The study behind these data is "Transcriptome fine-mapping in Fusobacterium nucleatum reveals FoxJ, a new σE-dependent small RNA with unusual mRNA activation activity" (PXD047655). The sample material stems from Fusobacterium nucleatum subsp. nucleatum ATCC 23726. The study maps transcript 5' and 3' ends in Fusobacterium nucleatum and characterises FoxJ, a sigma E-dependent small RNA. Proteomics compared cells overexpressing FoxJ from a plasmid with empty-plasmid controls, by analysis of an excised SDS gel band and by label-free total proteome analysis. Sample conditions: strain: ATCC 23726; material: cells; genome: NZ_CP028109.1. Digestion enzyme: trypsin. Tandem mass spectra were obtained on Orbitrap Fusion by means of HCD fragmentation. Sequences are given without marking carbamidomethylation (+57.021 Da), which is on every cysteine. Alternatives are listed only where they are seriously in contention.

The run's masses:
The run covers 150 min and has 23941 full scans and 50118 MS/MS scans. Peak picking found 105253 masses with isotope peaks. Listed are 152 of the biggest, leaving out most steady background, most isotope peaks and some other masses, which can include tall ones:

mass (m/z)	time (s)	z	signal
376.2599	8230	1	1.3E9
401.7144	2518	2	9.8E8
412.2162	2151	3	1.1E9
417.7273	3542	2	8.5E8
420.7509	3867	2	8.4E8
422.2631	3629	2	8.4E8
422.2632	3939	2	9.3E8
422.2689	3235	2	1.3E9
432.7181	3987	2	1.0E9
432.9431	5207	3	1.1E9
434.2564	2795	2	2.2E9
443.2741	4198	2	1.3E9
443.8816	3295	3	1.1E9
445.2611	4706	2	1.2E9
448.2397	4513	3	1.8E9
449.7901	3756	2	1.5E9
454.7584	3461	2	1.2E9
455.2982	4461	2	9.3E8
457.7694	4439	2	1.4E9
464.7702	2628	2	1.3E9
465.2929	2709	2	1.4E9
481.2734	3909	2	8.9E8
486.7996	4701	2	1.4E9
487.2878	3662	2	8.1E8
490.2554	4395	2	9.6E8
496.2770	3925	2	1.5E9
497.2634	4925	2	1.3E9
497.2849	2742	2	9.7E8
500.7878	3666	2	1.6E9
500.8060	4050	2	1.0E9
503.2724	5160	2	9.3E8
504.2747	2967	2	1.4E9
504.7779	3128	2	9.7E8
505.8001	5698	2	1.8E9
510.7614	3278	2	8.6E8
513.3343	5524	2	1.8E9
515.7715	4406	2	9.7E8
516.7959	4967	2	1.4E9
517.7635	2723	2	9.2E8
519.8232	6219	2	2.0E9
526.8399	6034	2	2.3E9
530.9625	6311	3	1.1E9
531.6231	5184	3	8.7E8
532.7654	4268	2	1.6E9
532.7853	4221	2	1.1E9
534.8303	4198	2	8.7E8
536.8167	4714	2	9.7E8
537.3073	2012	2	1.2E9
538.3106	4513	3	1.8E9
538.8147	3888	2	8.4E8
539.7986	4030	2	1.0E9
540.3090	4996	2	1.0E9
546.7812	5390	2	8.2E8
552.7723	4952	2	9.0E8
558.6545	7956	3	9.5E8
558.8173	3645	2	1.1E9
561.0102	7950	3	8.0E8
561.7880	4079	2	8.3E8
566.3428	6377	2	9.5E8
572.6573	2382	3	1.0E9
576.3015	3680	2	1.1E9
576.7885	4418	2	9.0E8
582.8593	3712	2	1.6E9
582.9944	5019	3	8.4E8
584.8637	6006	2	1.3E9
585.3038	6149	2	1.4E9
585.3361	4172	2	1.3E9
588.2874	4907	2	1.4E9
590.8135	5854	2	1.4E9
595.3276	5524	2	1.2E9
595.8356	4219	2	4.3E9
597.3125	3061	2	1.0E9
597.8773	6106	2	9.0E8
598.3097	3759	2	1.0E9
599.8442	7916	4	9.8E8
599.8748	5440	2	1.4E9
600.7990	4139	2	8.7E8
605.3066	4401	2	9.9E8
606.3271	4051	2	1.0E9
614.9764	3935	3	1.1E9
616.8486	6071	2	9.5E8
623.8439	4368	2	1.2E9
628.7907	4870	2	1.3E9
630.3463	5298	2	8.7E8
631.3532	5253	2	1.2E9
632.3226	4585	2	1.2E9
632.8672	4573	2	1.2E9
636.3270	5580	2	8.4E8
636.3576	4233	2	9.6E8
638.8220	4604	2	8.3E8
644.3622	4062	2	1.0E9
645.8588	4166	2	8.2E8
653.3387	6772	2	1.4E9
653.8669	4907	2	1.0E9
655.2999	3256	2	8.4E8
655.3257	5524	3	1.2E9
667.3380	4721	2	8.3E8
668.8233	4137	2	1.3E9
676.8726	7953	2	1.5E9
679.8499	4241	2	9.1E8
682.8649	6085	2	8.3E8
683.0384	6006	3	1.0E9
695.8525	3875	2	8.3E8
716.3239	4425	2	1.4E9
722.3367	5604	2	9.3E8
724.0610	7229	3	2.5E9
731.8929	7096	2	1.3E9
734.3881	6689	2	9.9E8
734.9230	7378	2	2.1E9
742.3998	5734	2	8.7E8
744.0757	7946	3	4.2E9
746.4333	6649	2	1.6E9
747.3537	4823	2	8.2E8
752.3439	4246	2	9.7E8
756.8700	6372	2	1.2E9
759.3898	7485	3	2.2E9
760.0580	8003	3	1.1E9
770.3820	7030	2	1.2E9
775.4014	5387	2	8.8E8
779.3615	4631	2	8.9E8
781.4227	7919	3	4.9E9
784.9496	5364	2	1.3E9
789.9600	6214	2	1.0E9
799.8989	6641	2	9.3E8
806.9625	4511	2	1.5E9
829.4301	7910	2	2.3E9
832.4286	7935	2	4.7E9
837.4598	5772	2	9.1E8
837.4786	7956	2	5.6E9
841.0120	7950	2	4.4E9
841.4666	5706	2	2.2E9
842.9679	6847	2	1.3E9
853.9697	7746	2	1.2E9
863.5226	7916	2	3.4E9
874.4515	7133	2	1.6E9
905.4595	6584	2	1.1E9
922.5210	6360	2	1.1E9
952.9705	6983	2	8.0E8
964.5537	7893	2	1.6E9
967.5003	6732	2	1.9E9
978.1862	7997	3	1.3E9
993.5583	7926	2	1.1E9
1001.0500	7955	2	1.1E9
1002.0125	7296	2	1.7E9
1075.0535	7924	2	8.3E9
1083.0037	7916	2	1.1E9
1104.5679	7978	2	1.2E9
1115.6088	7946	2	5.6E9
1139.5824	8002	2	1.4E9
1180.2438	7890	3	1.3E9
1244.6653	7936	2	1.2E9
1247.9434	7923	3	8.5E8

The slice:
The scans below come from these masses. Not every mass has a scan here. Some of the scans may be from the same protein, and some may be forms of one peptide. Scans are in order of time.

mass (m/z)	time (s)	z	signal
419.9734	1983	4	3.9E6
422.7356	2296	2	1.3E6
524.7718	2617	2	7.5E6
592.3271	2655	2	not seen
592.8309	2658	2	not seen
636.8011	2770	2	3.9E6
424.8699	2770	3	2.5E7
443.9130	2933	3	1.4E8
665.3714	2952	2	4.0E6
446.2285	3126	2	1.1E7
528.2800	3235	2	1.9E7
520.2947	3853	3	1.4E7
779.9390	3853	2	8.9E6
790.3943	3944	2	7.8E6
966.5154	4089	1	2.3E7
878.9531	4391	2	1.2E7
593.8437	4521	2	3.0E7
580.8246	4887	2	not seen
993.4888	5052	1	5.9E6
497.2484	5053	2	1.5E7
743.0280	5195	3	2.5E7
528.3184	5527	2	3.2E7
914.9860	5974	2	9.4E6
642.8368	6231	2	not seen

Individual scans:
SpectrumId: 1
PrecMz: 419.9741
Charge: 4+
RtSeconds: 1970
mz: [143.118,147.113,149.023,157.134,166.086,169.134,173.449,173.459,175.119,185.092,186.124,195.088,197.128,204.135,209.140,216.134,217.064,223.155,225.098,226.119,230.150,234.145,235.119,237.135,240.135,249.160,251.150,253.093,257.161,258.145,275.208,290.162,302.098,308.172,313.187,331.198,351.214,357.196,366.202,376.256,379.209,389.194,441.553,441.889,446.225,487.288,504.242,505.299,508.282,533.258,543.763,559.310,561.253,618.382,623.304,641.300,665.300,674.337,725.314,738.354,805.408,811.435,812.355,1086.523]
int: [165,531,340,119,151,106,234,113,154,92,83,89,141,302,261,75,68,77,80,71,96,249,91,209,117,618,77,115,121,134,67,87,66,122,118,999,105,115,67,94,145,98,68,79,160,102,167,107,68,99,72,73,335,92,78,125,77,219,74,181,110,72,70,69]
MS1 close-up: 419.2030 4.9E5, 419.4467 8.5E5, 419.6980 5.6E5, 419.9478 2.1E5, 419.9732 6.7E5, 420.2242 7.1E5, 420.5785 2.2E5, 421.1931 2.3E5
Assignments:
147.113 y_1
533.258 y_4
805.408 y_7
1086.523 y_10
543.763 y_10++
441.553 y_12+++
257.161 y_2-H2O
258.145 y_2-NH3
157.134 a_2
441.889 y_12+++ iso1
Possible peptides:
- IAGIHVSGHGSKEEQK: probable
Protein: Ribonuclease J (rnj, D5RD58)

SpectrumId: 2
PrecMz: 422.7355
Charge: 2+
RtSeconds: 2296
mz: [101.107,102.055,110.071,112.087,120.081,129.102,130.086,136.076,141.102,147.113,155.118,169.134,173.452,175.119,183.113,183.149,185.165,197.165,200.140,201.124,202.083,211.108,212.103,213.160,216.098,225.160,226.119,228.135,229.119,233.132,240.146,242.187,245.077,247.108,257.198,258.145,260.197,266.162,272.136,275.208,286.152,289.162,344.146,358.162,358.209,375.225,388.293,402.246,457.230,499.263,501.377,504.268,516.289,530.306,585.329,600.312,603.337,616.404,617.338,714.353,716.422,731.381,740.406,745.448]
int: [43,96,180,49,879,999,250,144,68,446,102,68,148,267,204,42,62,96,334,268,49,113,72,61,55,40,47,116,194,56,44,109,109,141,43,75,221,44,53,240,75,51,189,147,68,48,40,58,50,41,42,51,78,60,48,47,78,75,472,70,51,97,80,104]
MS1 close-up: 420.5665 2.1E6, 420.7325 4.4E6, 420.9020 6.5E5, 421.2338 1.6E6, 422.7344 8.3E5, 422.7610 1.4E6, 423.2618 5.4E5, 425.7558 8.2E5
Assignments:
175.119 y_1
289.162 y_2
402.246 y_3
516.289 y_4
617.338 y_5
731.381 y_6
228.135 b_2
272.136 y_2-NH3
499.263 y_4-NH3
600.312 y_5-NH3
714.353 y_6-NH3
211.108 b_2-NH3
200.140 a_2
112.087 immonium R-NH3
Possible peptides:
- LNTNLNR: confident
Protein: histidine kinase (HMPREF0397_1447, D5RE12)
Probable co-eluting peptide: KIVEDLK (2+), giving y_1 147.113, b_2 242.187, y_2 260.197, y_3 375.225, y_4 504.268, b_5 585.329, y_5 603.337, y_6 716.422

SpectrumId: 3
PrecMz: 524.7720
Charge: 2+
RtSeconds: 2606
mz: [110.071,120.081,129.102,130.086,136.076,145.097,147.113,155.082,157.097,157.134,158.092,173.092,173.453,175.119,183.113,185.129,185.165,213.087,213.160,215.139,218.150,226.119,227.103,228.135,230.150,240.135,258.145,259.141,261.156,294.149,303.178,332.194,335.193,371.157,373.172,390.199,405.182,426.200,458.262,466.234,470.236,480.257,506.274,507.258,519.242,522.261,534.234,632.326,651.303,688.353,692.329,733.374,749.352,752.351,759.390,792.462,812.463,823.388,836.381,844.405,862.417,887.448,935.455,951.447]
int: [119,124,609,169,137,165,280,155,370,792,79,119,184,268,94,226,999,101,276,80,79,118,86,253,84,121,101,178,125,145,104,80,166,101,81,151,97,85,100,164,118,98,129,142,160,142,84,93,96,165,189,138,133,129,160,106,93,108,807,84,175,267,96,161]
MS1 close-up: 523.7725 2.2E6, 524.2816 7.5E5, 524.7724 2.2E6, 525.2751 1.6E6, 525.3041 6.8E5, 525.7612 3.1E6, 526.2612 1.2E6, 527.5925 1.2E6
Assignments:
147.113 y_1
335.193 y_3
466.234 y_4
692.329 y_6
749.352 y_7
836.381 y_8
935.455 y_9
213.160 b_2
129.102 y_1-H2O
130.086 y_1-NH3
230.150 y_2-H2O
185.165 a_2
371.157 SGPE internal
Possible peptides:
- IVSGPEMSTK: confident
Protein: Ribonuclease J (rnj, D5RD58)
Probable co-eluting peptide: VGAATEVEM(ox)K (2+), giving b_2 157.097, b_3 228.135, y_2 294.149, y_4 522.261, y_5 651.303, y_6 752.351, y_7 823.388, y_9 951.447

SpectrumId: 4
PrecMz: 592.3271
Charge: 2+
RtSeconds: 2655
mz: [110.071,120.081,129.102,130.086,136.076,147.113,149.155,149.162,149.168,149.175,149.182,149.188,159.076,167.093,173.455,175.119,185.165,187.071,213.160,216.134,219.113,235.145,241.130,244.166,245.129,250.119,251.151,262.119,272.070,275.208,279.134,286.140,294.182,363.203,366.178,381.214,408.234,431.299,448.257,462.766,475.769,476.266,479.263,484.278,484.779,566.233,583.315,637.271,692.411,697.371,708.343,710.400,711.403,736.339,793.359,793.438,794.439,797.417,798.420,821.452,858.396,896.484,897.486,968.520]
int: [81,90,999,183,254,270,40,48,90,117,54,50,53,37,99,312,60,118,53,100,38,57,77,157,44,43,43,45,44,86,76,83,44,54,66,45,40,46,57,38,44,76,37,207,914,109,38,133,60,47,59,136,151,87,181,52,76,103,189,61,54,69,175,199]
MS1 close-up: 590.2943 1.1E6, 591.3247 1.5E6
Assignments:
147.113 y_1
275.208 y_2
431.299 y_4
692.411 y_6
821.452 y_7
968.520 y_8
216.134 b_2
363.203 b_3
129.102 y_1-H2O
130.086 y_1-NH3
793.359 b_7-NH3
120.081 immonium F
Possible peptides:
- SKFENFGVKK: confident
Protein: Ribonuclease J (rnj, D5RD58)

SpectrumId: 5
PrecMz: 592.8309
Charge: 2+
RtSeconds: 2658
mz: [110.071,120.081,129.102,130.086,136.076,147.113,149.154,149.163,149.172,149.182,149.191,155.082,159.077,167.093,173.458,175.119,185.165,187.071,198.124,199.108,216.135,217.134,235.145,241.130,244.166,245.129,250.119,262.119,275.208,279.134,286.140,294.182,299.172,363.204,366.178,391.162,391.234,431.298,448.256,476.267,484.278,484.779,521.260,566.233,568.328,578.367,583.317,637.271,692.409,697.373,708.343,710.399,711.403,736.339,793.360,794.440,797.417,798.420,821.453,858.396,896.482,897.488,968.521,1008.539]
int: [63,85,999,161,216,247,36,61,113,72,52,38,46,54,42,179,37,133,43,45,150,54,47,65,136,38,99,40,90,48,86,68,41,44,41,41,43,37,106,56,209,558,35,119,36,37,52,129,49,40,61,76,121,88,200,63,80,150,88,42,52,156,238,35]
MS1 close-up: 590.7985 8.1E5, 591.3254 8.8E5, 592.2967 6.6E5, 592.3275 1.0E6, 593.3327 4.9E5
Assignments:
147.113 y_1
275.208 y_2
431.298 y_4
578.367 y_5
692.409 y_6
821.453 y_7
968.521 y_8
216.135 b_2
363.204 b_3
129.102 y_1-H2O
130.086 y_1-NH3
198.124 b_2-H2O
199.108 b_2-NH3
793.360 b_7-NH3
583.317 precursor-H2O++
391.162 FEN internal
120.081 immonium F
Possible peptides:
- SKFENFGVKK via the M+1 peak: confident
Protein: Ribonuclease J (rnj, D5RD58)

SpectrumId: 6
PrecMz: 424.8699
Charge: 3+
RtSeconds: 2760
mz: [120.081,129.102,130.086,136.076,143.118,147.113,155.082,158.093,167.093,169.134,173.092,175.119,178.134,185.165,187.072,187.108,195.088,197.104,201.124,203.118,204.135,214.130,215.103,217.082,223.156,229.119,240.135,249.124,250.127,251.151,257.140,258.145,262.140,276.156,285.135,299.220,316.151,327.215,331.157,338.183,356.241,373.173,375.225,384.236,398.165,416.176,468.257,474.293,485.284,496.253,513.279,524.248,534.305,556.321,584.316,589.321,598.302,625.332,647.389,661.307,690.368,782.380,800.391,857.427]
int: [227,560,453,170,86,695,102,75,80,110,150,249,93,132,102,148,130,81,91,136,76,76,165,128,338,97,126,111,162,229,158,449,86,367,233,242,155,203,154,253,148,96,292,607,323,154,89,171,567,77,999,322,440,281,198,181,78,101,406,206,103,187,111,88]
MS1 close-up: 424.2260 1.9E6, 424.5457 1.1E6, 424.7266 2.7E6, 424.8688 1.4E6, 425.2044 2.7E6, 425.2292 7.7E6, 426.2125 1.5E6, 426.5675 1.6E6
Assignments:
175.119 y_1
338.183 y_2
524.248 y_4
661.307 y_5
331.157 y_5++
857.427 y_7
285.135 b_2
416.176 b_3
158.093 y_1-NH3
398.165 b_3-H2O
257.140 a_2
120.081 immonium F
136.076 immonium Y
Possible peptides:
- HFMPVHGEYR: confident
Protein: Ribonuclease J (rnj, D5RD58)

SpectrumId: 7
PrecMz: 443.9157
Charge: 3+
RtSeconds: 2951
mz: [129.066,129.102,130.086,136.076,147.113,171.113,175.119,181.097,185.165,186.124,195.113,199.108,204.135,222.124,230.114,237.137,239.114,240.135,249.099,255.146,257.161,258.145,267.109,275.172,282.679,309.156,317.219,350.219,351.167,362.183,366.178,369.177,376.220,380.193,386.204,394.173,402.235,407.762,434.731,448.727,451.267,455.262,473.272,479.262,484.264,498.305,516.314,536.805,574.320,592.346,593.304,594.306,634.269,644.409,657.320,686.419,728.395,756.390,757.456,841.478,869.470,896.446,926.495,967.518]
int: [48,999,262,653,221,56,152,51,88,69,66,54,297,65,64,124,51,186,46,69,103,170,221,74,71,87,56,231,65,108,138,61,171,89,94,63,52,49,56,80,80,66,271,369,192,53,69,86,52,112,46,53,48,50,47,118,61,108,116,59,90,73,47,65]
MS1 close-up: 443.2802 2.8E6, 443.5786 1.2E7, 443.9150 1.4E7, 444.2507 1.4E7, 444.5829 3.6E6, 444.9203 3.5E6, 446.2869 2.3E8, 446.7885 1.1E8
Assignments:
147.113 y_1
204.135 y_2
317.219 y_3
407.762 y_7++
536.805 y_9++
258.145 b_2
129.102 y_1-H2O
130.086 y_1-NH3
186.124 y_2-H2O
240.135 b_2-H2O
369.177 b_3-H2O
896.446 b_7-H2O
448.727 b_7-H2O++
498.305 LREV internal
Possible peptides:
- EKEELREVIGK: probable
Protein: Uncharacterized protein (HMPREF0397_1134, D5RD49)
Probable co-eluting peptide: IVHEIYTPTQK (3+), giving y_2 275.172, b_3 350.219, y_3 376.220, y_4 473.272, b_4 479.262, y_5 574.320, b_5 592.346

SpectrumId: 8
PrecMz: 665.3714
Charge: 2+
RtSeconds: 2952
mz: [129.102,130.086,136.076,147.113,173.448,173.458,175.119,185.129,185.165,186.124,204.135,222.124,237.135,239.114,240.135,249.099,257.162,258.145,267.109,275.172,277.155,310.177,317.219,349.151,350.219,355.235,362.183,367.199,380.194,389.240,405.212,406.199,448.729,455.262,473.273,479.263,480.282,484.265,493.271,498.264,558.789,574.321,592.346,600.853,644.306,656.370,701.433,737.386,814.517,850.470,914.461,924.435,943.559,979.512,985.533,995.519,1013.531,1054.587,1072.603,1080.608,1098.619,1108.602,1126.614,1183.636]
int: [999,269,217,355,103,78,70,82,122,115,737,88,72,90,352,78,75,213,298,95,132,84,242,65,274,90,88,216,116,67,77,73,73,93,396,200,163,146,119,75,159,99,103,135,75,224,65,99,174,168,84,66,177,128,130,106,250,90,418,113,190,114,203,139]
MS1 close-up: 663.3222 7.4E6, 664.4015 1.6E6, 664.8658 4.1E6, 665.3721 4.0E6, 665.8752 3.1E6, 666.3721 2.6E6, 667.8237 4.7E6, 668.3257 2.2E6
The same neutral mass as scan 7, at another charge and at about the same time. Shared peaks include that scan's b_2, y_1, y_2 and y_3.
Assignments:
147.113 y_1
204.135 y_2
317.219 y_3
701.433 y_6
814.517 y_7
943.559 y_8
1072.603 y_9
600.853 y_10++
258.145 b_2
914.461 b_7
1013.531 b_8
1126.614 b_9
1183.636 b_10
129.102 y_1-H2O
130.086 y_1-NH3
186.124 y_2-H2O
1054.587 y_9-H2O
240.135 b_2-H2O
448.729 b_7-H2O++
995.519 b_8-H2O
498.264 b_8-H2O++
1108.602 b_9-H2O
985.533 a_8
1098.619 a_9
656.370 precursor-H2O++
Possible peptides:
- EKEELREVIGK: confident
Protein: Uncharacterized protein (HMPREF0397_1134, D5RD49)
Probable co-eluting peptide: IVHEIYTPTQK (2+), giving y_2 275.172, b_3 350.219, y_4 473.273, b_4 479.263, y_5 574.321, b_5 592.346, y_6 737.386, y_7 850.470, y_8 979.512

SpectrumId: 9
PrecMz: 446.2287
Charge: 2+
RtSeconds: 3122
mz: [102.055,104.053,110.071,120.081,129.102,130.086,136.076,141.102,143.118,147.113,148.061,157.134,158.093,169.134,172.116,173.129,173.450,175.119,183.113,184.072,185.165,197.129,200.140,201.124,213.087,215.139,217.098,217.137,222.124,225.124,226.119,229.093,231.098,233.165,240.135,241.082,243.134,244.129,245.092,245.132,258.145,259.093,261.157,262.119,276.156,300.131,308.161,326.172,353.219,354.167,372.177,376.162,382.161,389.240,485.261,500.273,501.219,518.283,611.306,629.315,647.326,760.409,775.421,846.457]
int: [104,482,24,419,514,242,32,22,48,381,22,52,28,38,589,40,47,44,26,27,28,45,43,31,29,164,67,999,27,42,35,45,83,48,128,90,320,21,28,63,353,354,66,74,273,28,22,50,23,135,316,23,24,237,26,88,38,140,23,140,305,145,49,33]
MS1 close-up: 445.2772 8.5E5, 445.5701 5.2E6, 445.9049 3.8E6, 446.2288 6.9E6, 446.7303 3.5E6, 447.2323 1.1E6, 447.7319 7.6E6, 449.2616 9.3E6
Assignments:
147.113 y_1
276.156 y_2
389.240 y_3
518.283 y_4
647.326 y_5
760.409 y_6
245.132 b_2
129.102 y_1-H2O
130.086 y_1-NH3
258.145 y_2-H2O
500.273 y_4-H2O
629.315 y_5-H2O
217.137 a_2
215.139 IE-CO internal
225.124 IE-H2O internal
231.098 EE-CO internal
241.082 EE-H2O internal
243.134 IE internal
259.093 EE internal
354.167 IEE-H2O internal
372.177 IEE internal
485.261 IEEL internal
501.219 EELE internal
102.055 immonium E
104.053 immonium M
Possible peptides:
- MIEELEK: confident
Protein: Uncharacterized protein (HMPREF0397_1134, D5RD49)

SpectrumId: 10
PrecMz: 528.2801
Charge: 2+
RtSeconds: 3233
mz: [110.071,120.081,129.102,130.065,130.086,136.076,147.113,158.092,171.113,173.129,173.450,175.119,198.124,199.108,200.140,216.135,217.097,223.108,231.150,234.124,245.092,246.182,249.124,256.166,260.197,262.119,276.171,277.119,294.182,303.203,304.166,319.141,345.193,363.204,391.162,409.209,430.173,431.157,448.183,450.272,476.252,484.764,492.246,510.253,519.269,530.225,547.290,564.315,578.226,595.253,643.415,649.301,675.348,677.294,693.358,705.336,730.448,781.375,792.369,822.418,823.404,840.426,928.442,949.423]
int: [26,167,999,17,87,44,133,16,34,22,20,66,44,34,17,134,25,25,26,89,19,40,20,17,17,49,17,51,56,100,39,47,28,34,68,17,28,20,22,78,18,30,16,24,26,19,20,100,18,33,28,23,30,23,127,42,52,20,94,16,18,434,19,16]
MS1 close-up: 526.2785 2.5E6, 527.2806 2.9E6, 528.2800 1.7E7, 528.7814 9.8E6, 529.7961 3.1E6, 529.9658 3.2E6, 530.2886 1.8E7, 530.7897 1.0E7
Compared with scan 4, the neutral mass is about 128.09 Da lighter. Recurring here: scan 4's b_2, b_3 and y_1. Moved by the same mass: that scan's y_4 to 303.203 (y_3 here), y_6 to 564.315 (y_5 here), y_7 to 693.358 (y_6 here), y_8 to 840.426 (y_7 here).
Assignments:
147.113 y_1
246.182 y_2
303.203 y_3
450.272 y_4
564.315 y_5
693.358 y_6
840.426 y_7
484.764 y_8++
216.135 b_2
363.204 b_3
492.246 b_4
129.102 y_1-H2O
130.086 y_1-NH3
547.290 y_5-NH3
675.348 y_6-H2O
822.418 y_7-H2O
823.404 y_7-NH3
476.252 y_8-NH3++
198.124 b_2-H2O
199.108 b_2-NH3
345.193 b_3-H2O
792.369 b_7-H2O
234.124 NF-CO internal
249.124 FE-CO internal
262.119 NF internal
276.171 KF internal
277.119 FE internal
304.166 FGV internal
319.141 NFG internal
391.162 FEN internal
448.183 ENFG internal
120.081 immonium F
Possible peptides:
- SKFENFGVK: confident
Protein: Ribonuclease J (rnj, D5RD58)

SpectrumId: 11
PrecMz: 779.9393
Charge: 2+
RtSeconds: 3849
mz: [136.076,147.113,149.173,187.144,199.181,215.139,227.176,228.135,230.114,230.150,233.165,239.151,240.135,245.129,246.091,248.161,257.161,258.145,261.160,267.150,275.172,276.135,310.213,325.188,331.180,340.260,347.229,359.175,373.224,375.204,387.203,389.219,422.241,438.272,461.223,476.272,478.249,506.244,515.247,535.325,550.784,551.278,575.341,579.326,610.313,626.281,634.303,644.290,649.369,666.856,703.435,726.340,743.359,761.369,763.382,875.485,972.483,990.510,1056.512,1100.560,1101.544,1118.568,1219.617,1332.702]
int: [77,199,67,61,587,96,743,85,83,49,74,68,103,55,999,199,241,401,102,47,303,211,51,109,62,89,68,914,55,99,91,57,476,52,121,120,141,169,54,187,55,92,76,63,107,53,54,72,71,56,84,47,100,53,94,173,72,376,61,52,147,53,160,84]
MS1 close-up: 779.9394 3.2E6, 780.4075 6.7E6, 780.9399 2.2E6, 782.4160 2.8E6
Assignments:
147.113 y_1
248.161 y_2
347.229 y_3
476.272 y_4
575.341 y_5
703.435 y_6
875.485 y_8
990.510 y_9
1118.568 y_10
1219.617 y_11
610.313 y_11++
1332.702 y_12
666.856 y_12++
227.176 b_2
340.260 b_3
230.150 y_2-H2O
1100.560 y_10-H2O
1101.544 y_10-NH3
550.784 y_10-H2O++
551.278 y_10-NH3++
199.181 a_2
Possible peptides:
- ILLTQN(deam)GDKVEVTK: confident
Protein: Ribonuclease J (rnj, D5RD58)

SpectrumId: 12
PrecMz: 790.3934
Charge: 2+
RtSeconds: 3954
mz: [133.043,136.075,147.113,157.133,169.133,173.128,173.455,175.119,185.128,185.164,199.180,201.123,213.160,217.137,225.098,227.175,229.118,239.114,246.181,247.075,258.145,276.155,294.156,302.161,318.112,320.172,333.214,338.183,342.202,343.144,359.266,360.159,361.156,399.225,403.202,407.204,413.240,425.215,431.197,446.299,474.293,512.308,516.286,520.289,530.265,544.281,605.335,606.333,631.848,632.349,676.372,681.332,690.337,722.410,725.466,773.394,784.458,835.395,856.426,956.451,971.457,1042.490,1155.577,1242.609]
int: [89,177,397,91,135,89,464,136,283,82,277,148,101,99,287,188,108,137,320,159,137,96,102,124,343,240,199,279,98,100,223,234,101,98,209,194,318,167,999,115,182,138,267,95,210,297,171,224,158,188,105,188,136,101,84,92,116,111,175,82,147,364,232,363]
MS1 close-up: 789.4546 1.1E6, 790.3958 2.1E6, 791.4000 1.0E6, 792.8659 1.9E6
Assignments:
147.113 y_1
246.181 y_2
333.214 y_3
446.299 y_4
606.333 y_5
856.426 y_7
971.457 y_8
1042.490 y_9
1155.577 y_10
1242.609 y_11
690.337 y_12++
201.123 b_2
338.183 b_3
425.215 b_4
681.332 y_12-H2O++
320.172 b_3-H2O
407.204 b_4-H2O
520.289 b_5-H2O
956.451 b_9-H2O
173.128 a_2
343.144 CLS-H2O internal
361.156 CLS internal
133.043 immonium C(cam)
136.075 immonium Y
Possible peptides:
- VTHSIADSYCLSVK: confident
Protein: Ribonuclease J (rnj, D5RD58)

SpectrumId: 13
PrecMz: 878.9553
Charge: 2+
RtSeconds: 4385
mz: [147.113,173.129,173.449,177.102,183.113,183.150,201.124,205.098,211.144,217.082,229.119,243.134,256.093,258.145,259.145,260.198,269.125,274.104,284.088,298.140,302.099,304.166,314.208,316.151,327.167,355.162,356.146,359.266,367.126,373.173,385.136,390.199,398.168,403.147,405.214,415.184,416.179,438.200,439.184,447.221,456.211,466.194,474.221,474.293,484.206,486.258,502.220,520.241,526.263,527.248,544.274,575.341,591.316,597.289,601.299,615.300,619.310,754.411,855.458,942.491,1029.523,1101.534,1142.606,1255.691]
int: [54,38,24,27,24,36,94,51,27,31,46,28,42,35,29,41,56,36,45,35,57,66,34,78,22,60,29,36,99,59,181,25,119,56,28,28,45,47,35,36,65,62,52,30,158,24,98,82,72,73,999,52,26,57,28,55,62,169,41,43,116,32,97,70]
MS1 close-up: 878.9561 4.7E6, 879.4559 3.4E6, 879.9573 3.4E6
Assignments:
147.113 y_1
390.199 y_3
447.221 y_4
544.274 y_5
754.411 y_7
855.458 y_8
942.491 y_9
1029.523 y_10
1142.606 y_11
1255.691 y_12
302.099 b_3
403.147 b_4
502.220 b_5
615.300 b_6
258.145 y_2-H2O
373.173 y_3-NH3
526.263 y_5-H2O
527.248 y_5-NH3
284.088 b_3-H2O
385.136 b_4-H2O
484.206 b_5-H2O
597.289 b_6-H2O
274.104 a_3
474.221 a_5
173.129 TV-CO internal
183.113 TV-H2O internal
183.150 PI-CO internal
201.124 TV internal
211.144 PI internal
217.082 DT internal
269.125 PGN internal
298.140 DTV-H2O internal
314.208 TVI internal
316.151 DTV internal
398.168 PGNE internal
Possible peptides:
- EGDTVIISSTPIPGNEK: confident
Protein: Ribonuclease J (rnj, D5RD58)

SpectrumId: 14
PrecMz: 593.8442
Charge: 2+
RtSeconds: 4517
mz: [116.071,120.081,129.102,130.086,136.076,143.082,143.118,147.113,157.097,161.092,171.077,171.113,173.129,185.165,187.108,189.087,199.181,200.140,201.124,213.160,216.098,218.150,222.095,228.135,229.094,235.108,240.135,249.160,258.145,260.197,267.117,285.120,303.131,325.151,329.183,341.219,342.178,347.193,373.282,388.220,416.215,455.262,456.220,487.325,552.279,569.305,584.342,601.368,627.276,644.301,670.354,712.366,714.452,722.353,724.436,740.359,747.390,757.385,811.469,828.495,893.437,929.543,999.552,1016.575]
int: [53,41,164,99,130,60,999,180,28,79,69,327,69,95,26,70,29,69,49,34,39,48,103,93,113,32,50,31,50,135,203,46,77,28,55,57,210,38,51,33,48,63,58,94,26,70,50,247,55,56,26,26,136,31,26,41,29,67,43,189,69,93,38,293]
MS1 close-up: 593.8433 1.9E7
Assignments:
147.113 y_1
260.197 y_2
373.282 y_3
487.325 y_4
601.368 y_5
714.452 y_6
828.495 y_7
929.543 y_8
1016.575 y_9
171.113 b_2
258.145 b_3
129.102 y_1-H2O
130.086 y_1-NH3
584.342 y_5-NH3
811.469 y_7-NH3
999.552 y_9-NH3
240.135 b_3-H2O
143.118 a_2
161.092 ST-CO internal
171.077 ST-H2O internal
187.108 VS internal
189.087 ST internal
200.140 NI-CO internal
216.098 TN internal
228.135 NI internal
229.094 NN internal
285.120 STN-H2O internal
303.131 STN internal
329.183 TNI internal
341.219 NIL internal
342.178 NIN internal
416.215 STNI internal
455.262 INNI internal
456.220 NINN internal
Possible peptides:
- AVSTNINNILK: confident
Protein: Ribonuclease J (rnj, D5RD58)

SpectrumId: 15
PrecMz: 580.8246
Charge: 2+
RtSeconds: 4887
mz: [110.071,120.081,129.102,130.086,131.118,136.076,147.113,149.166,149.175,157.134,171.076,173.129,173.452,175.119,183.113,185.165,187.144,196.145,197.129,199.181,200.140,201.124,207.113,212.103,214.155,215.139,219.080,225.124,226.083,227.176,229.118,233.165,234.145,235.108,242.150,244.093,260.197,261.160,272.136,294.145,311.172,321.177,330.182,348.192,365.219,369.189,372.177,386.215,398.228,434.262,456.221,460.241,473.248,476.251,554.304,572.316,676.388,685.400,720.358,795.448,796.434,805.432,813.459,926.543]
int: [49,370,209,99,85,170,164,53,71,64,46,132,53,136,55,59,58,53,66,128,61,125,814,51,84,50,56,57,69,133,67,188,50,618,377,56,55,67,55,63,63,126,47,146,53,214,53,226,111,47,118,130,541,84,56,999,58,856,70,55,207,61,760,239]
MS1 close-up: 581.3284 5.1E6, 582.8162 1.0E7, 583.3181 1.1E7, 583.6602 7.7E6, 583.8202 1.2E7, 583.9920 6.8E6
Assignments:
175.119 y_1
386.215 y_3
473.248 y_4
572.316 y_5
685.400 y_6
813.459 y_7
926.543 y_8
235.108 b_2
348.192 b_3
476.251 b_4
272.136 y_2-NH3
369.189 y_3-NH3
456.221 y_4-NH3
554.304 y_5-H2O
795.448 y_7-H2O
796.434 y_7-NH3
398.228 y_7-H2O++
330.182 b_3-H2O
207.113 a_2
212.103 PN internal
214.155 IQ-CO internal
233.165 FI-CO internal
242.150 IQ internal
261.160 FI internal
120.081 immonium F
Possible peptides:
- SFIQIVSPNR: confident
Protein: histidine kinase (HMPREF0397_1447, D5RE12)
Probable co-eluting peptide: ENIEEIISSK (2+), giving y_1 147.113, y_2 234.145, b_2 244.093, y_3 321.177, y_4 434.262, y_6 676.388, y_7 805.432

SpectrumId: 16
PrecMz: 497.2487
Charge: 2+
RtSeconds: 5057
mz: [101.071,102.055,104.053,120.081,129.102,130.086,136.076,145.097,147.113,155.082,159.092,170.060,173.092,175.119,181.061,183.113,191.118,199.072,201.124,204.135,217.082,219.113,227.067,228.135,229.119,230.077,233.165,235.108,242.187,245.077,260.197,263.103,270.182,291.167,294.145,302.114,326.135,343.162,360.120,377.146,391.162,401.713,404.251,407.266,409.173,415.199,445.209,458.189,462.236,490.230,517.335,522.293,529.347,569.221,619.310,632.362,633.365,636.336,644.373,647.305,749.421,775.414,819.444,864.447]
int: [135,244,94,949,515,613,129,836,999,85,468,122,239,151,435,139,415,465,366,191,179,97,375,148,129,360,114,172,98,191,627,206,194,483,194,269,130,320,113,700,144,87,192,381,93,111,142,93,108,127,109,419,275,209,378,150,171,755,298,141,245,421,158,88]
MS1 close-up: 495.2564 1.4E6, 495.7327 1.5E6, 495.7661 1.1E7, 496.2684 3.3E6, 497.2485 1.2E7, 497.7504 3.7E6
Assignments:
147.113 y_1
260.197 y_2
407.266 y_3
522.293 y_4
636.336 y_5
749.421 y_6
864.447 y_7
245.077 b_2
129.102 y_1-H2O
130.086 y_1-NH3
242.187 y_2-H2O
619.310 y_5-NH3
227.067 b_2-H2O
569.221 b_5-H2O
102.055 a_1
217.082 a_2
343.162 DLN internal
377.146 NDF internal
458.189 DLND internal
490.230 LNDF internal
120.081 immonium F
Possible peptides:
- EDLNDFLK: confident
Protein: Uncharacterized protein (HMPREF0397_1134, D5RD49)

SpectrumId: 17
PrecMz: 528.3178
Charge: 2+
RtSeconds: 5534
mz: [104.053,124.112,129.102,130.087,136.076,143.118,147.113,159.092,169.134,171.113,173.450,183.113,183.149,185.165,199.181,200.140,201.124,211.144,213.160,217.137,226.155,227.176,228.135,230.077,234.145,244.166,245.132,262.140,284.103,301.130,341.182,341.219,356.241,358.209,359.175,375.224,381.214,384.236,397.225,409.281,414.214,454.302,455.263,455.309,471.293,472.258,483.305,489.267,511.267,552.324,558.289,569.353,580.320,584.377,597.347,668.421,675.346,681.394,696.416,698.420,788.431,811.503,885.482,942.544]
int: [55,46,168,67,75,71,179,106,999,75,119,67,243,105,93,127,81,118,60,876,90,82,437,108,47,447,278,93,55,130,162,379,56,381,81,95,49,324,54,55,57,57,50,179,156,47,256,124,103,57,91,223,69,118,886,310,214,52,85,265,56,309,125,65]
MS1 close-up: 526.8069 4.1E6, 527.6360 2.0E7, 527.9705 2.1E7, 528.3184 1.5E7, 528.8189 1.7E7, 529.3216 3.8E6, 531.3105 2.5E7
Assignments:
147.113 y_1
244.166 y_2
471.293 y_4
584.377 y_5
811.503 y_7
942.544 y_8
245.132 b_2
472.258 b_4
129.102 y_1-H2O
130.087 y_1-NH3
226.155 y_2-H2O
341.182 y_3-NH3
681.394 b_6-NH3
217.137 a_2
341.219 LNL internal
359.175 MLN internal
454.302 LNLI internal
455.263 NLIN internal
104.053 immonium M
Possible peptides:
- LMLNLINPK: confident
Protein: Ribonuclease J (rnj, D5RD58)

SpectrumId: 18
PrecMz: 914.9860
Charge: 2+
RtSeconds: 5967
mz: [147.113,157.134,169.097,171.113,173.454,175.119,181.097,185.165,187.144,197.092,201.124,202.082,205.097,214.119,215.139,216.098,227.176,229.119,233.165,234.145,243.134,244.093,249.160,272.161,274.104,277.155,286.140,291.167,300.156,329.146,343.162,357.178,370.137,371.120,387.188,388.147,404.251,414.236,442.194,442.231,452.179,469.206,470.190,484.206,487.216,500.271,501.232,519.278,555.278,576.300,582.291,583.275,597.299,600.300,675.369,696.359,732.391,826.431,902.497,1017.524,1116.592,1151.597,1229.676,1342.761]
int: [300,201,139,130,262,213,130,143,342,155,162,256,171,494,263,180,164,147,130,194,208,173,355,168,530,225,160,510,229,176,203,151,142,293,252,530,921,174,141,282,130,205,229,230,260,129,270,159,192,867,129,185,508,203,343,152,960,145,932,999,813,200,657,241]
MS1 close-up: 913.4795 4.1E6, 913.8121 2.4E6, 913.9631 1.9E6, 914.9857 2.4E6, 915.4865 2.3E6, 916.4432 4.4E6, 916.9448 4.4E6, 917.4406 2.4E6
Assignments:
147.113 y_1
234.145 y_2
291.167 y_3
404.251 y_4
519.278 y_5
576.300 y_6
675.369 y_7
732.391 y_8
902.497 y_10
1017.524 y_11
1116.592 y_12
1229.676 y_13
1342.761 y_14
214.119 b_2
487.216 b_5
600.300 b_6
414.236 y_9-H2O++
197.092 b_2-NH3
469.206 b_5-H2O
470.190 b_5-NH3
582.291 b_6-H2O
583.275 b_6-NH3
696.359 b_7-NH3
171.113 GL internal
201.124 DI-CO internal
202.082 NS internal
215.139 EI-CO internal
227.176 IL internal
229.119 DI internal
243.134 EI internal
274.104 SGE internal
286.140 DGL internal
300.156 GEI internal
329.146 GVGD internal
343.162 DGLG internal
387.188 SGEI internal
388.147 NSGE internal
Possible peptides:
- VNSGEILVDGLGVGDIGSK: confident
Protein: Ribonuclease J (rnj, D5RD58)

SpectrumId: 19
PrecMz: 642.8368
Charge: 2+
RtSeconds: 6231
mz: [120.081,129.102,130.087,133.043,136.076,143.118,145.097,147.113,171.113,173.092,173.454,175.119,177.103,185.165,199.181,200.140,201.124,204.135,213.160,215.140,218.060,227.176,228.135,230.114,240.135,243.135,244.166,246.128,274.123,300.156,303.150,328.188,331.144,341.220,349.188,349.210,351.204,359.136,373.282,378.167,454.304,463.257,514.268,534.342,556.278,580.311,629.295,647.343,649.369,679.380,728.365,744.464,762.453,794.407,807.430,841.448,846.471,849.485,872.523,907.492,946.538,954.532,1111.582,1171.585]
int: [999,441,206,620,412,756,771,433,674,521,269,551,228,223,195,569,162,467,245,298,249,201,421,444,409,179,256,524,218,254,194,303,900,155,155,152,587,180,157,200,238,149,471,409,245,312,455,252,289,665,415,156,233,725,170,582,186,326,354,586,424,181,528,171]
Assignments:
147.113 y_1
204.135 y_2
351.204 y_3
514.268 y_4
629.295 y_5
728.365 y_6
841.448 y_7
954.532 y_8
1171.585 y_10
171.113 b_2
331.144 b_3
129.102 y_1-H2O
130.087 y_1-NH3
143.118 a_2
303.150 a_3
328.188 LVD internal
378.167 VDY internal
120.081 immonium F
133.043 immonium C(cam)
136.076 immonium Y
Possible peptides:
- IGCILVDYFGK: confident
Protein: histidine kinase (HMPREF0397_1447, D5RE12)

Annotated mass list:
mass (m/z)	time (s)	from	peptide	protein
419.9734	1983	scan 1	IAGIHVSGHGSKEEQK	rnj
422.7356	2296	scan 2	LNTNLNR	histidine kinase (D5RE12)
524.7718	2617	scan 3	IVSGPEMSTK	rnj
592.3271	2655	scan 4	SKFENFGVKK	rnj
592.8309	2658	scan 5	SKFENFGVKK via the M+1 peak	rnj
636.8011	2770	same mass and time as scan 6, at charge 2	HFMPVHGEYR	rnj
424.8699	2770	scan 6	HFMPVHGEYR	rnj
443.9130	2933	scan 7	EKEELREVIGK	Uncharacterized protein (D5RD49)
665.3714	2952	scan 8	EKEELREVIGK	Uncharacterized protein (D5RD49)
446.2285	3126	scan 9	MIEELEK	Uncharacterized protein (D5RD49)
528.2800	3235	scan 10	SKFENFGVK	rnj
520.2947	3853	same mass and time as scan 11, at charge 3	ILLTQN(deam)GDKVEVTK	rnj
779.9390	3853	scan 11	ILLTQN(deam)GDKVEVTK	rnj
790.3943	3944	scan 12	VTHSIADSYCLSVK	rnj
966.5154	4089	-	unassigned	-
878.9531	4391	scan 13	EGDTVIISSTPIPGNEK	rnj
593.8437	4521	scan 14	AVSTNINNILK	rnj
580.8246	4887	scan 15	SFIQIVSPNR	histidine kinase (D5RE12)
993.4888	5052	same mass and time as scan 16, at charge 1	EDLNDFLK	Uncharacterized protein (D5RD49)
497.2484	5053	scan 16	EDLNDFLK	Uncharacterized protein (D5RD49)
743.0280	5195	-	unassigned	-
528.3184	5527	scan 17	LMLNLINPK	rnj
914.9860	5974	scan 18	VNSGEILVDGLGVGDIGSK	rnj
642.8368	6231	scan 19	IGCILVDYFGK	histidine kinase (D5RE12)

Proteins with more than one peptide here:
- Scans 1, 3, 4, 5, 6, 10, 11, 12, 13, 14, 17 and 18: 11 peptides of Ribonuclease J (rnj, D5RD58). These scans cover residues 156-165, 192-205, 376-403, 413-447, 466-479, 488-506 and 533-542 of its 608 residues.
- Scans 2, 15 and 19: 3 peptides of histidine kinase (HMPREF0397_1447, D5RE12). These scans cover residues 112-121, 383-389 and 535-545 of its 805 residues.
- Scans 7, 8, 9 and 16: 3 peptides of Uncharacterized protein (HMPREF0397_1134, D5RD49). These scans cover residues 9-27 and 115-121 of its 124 residues.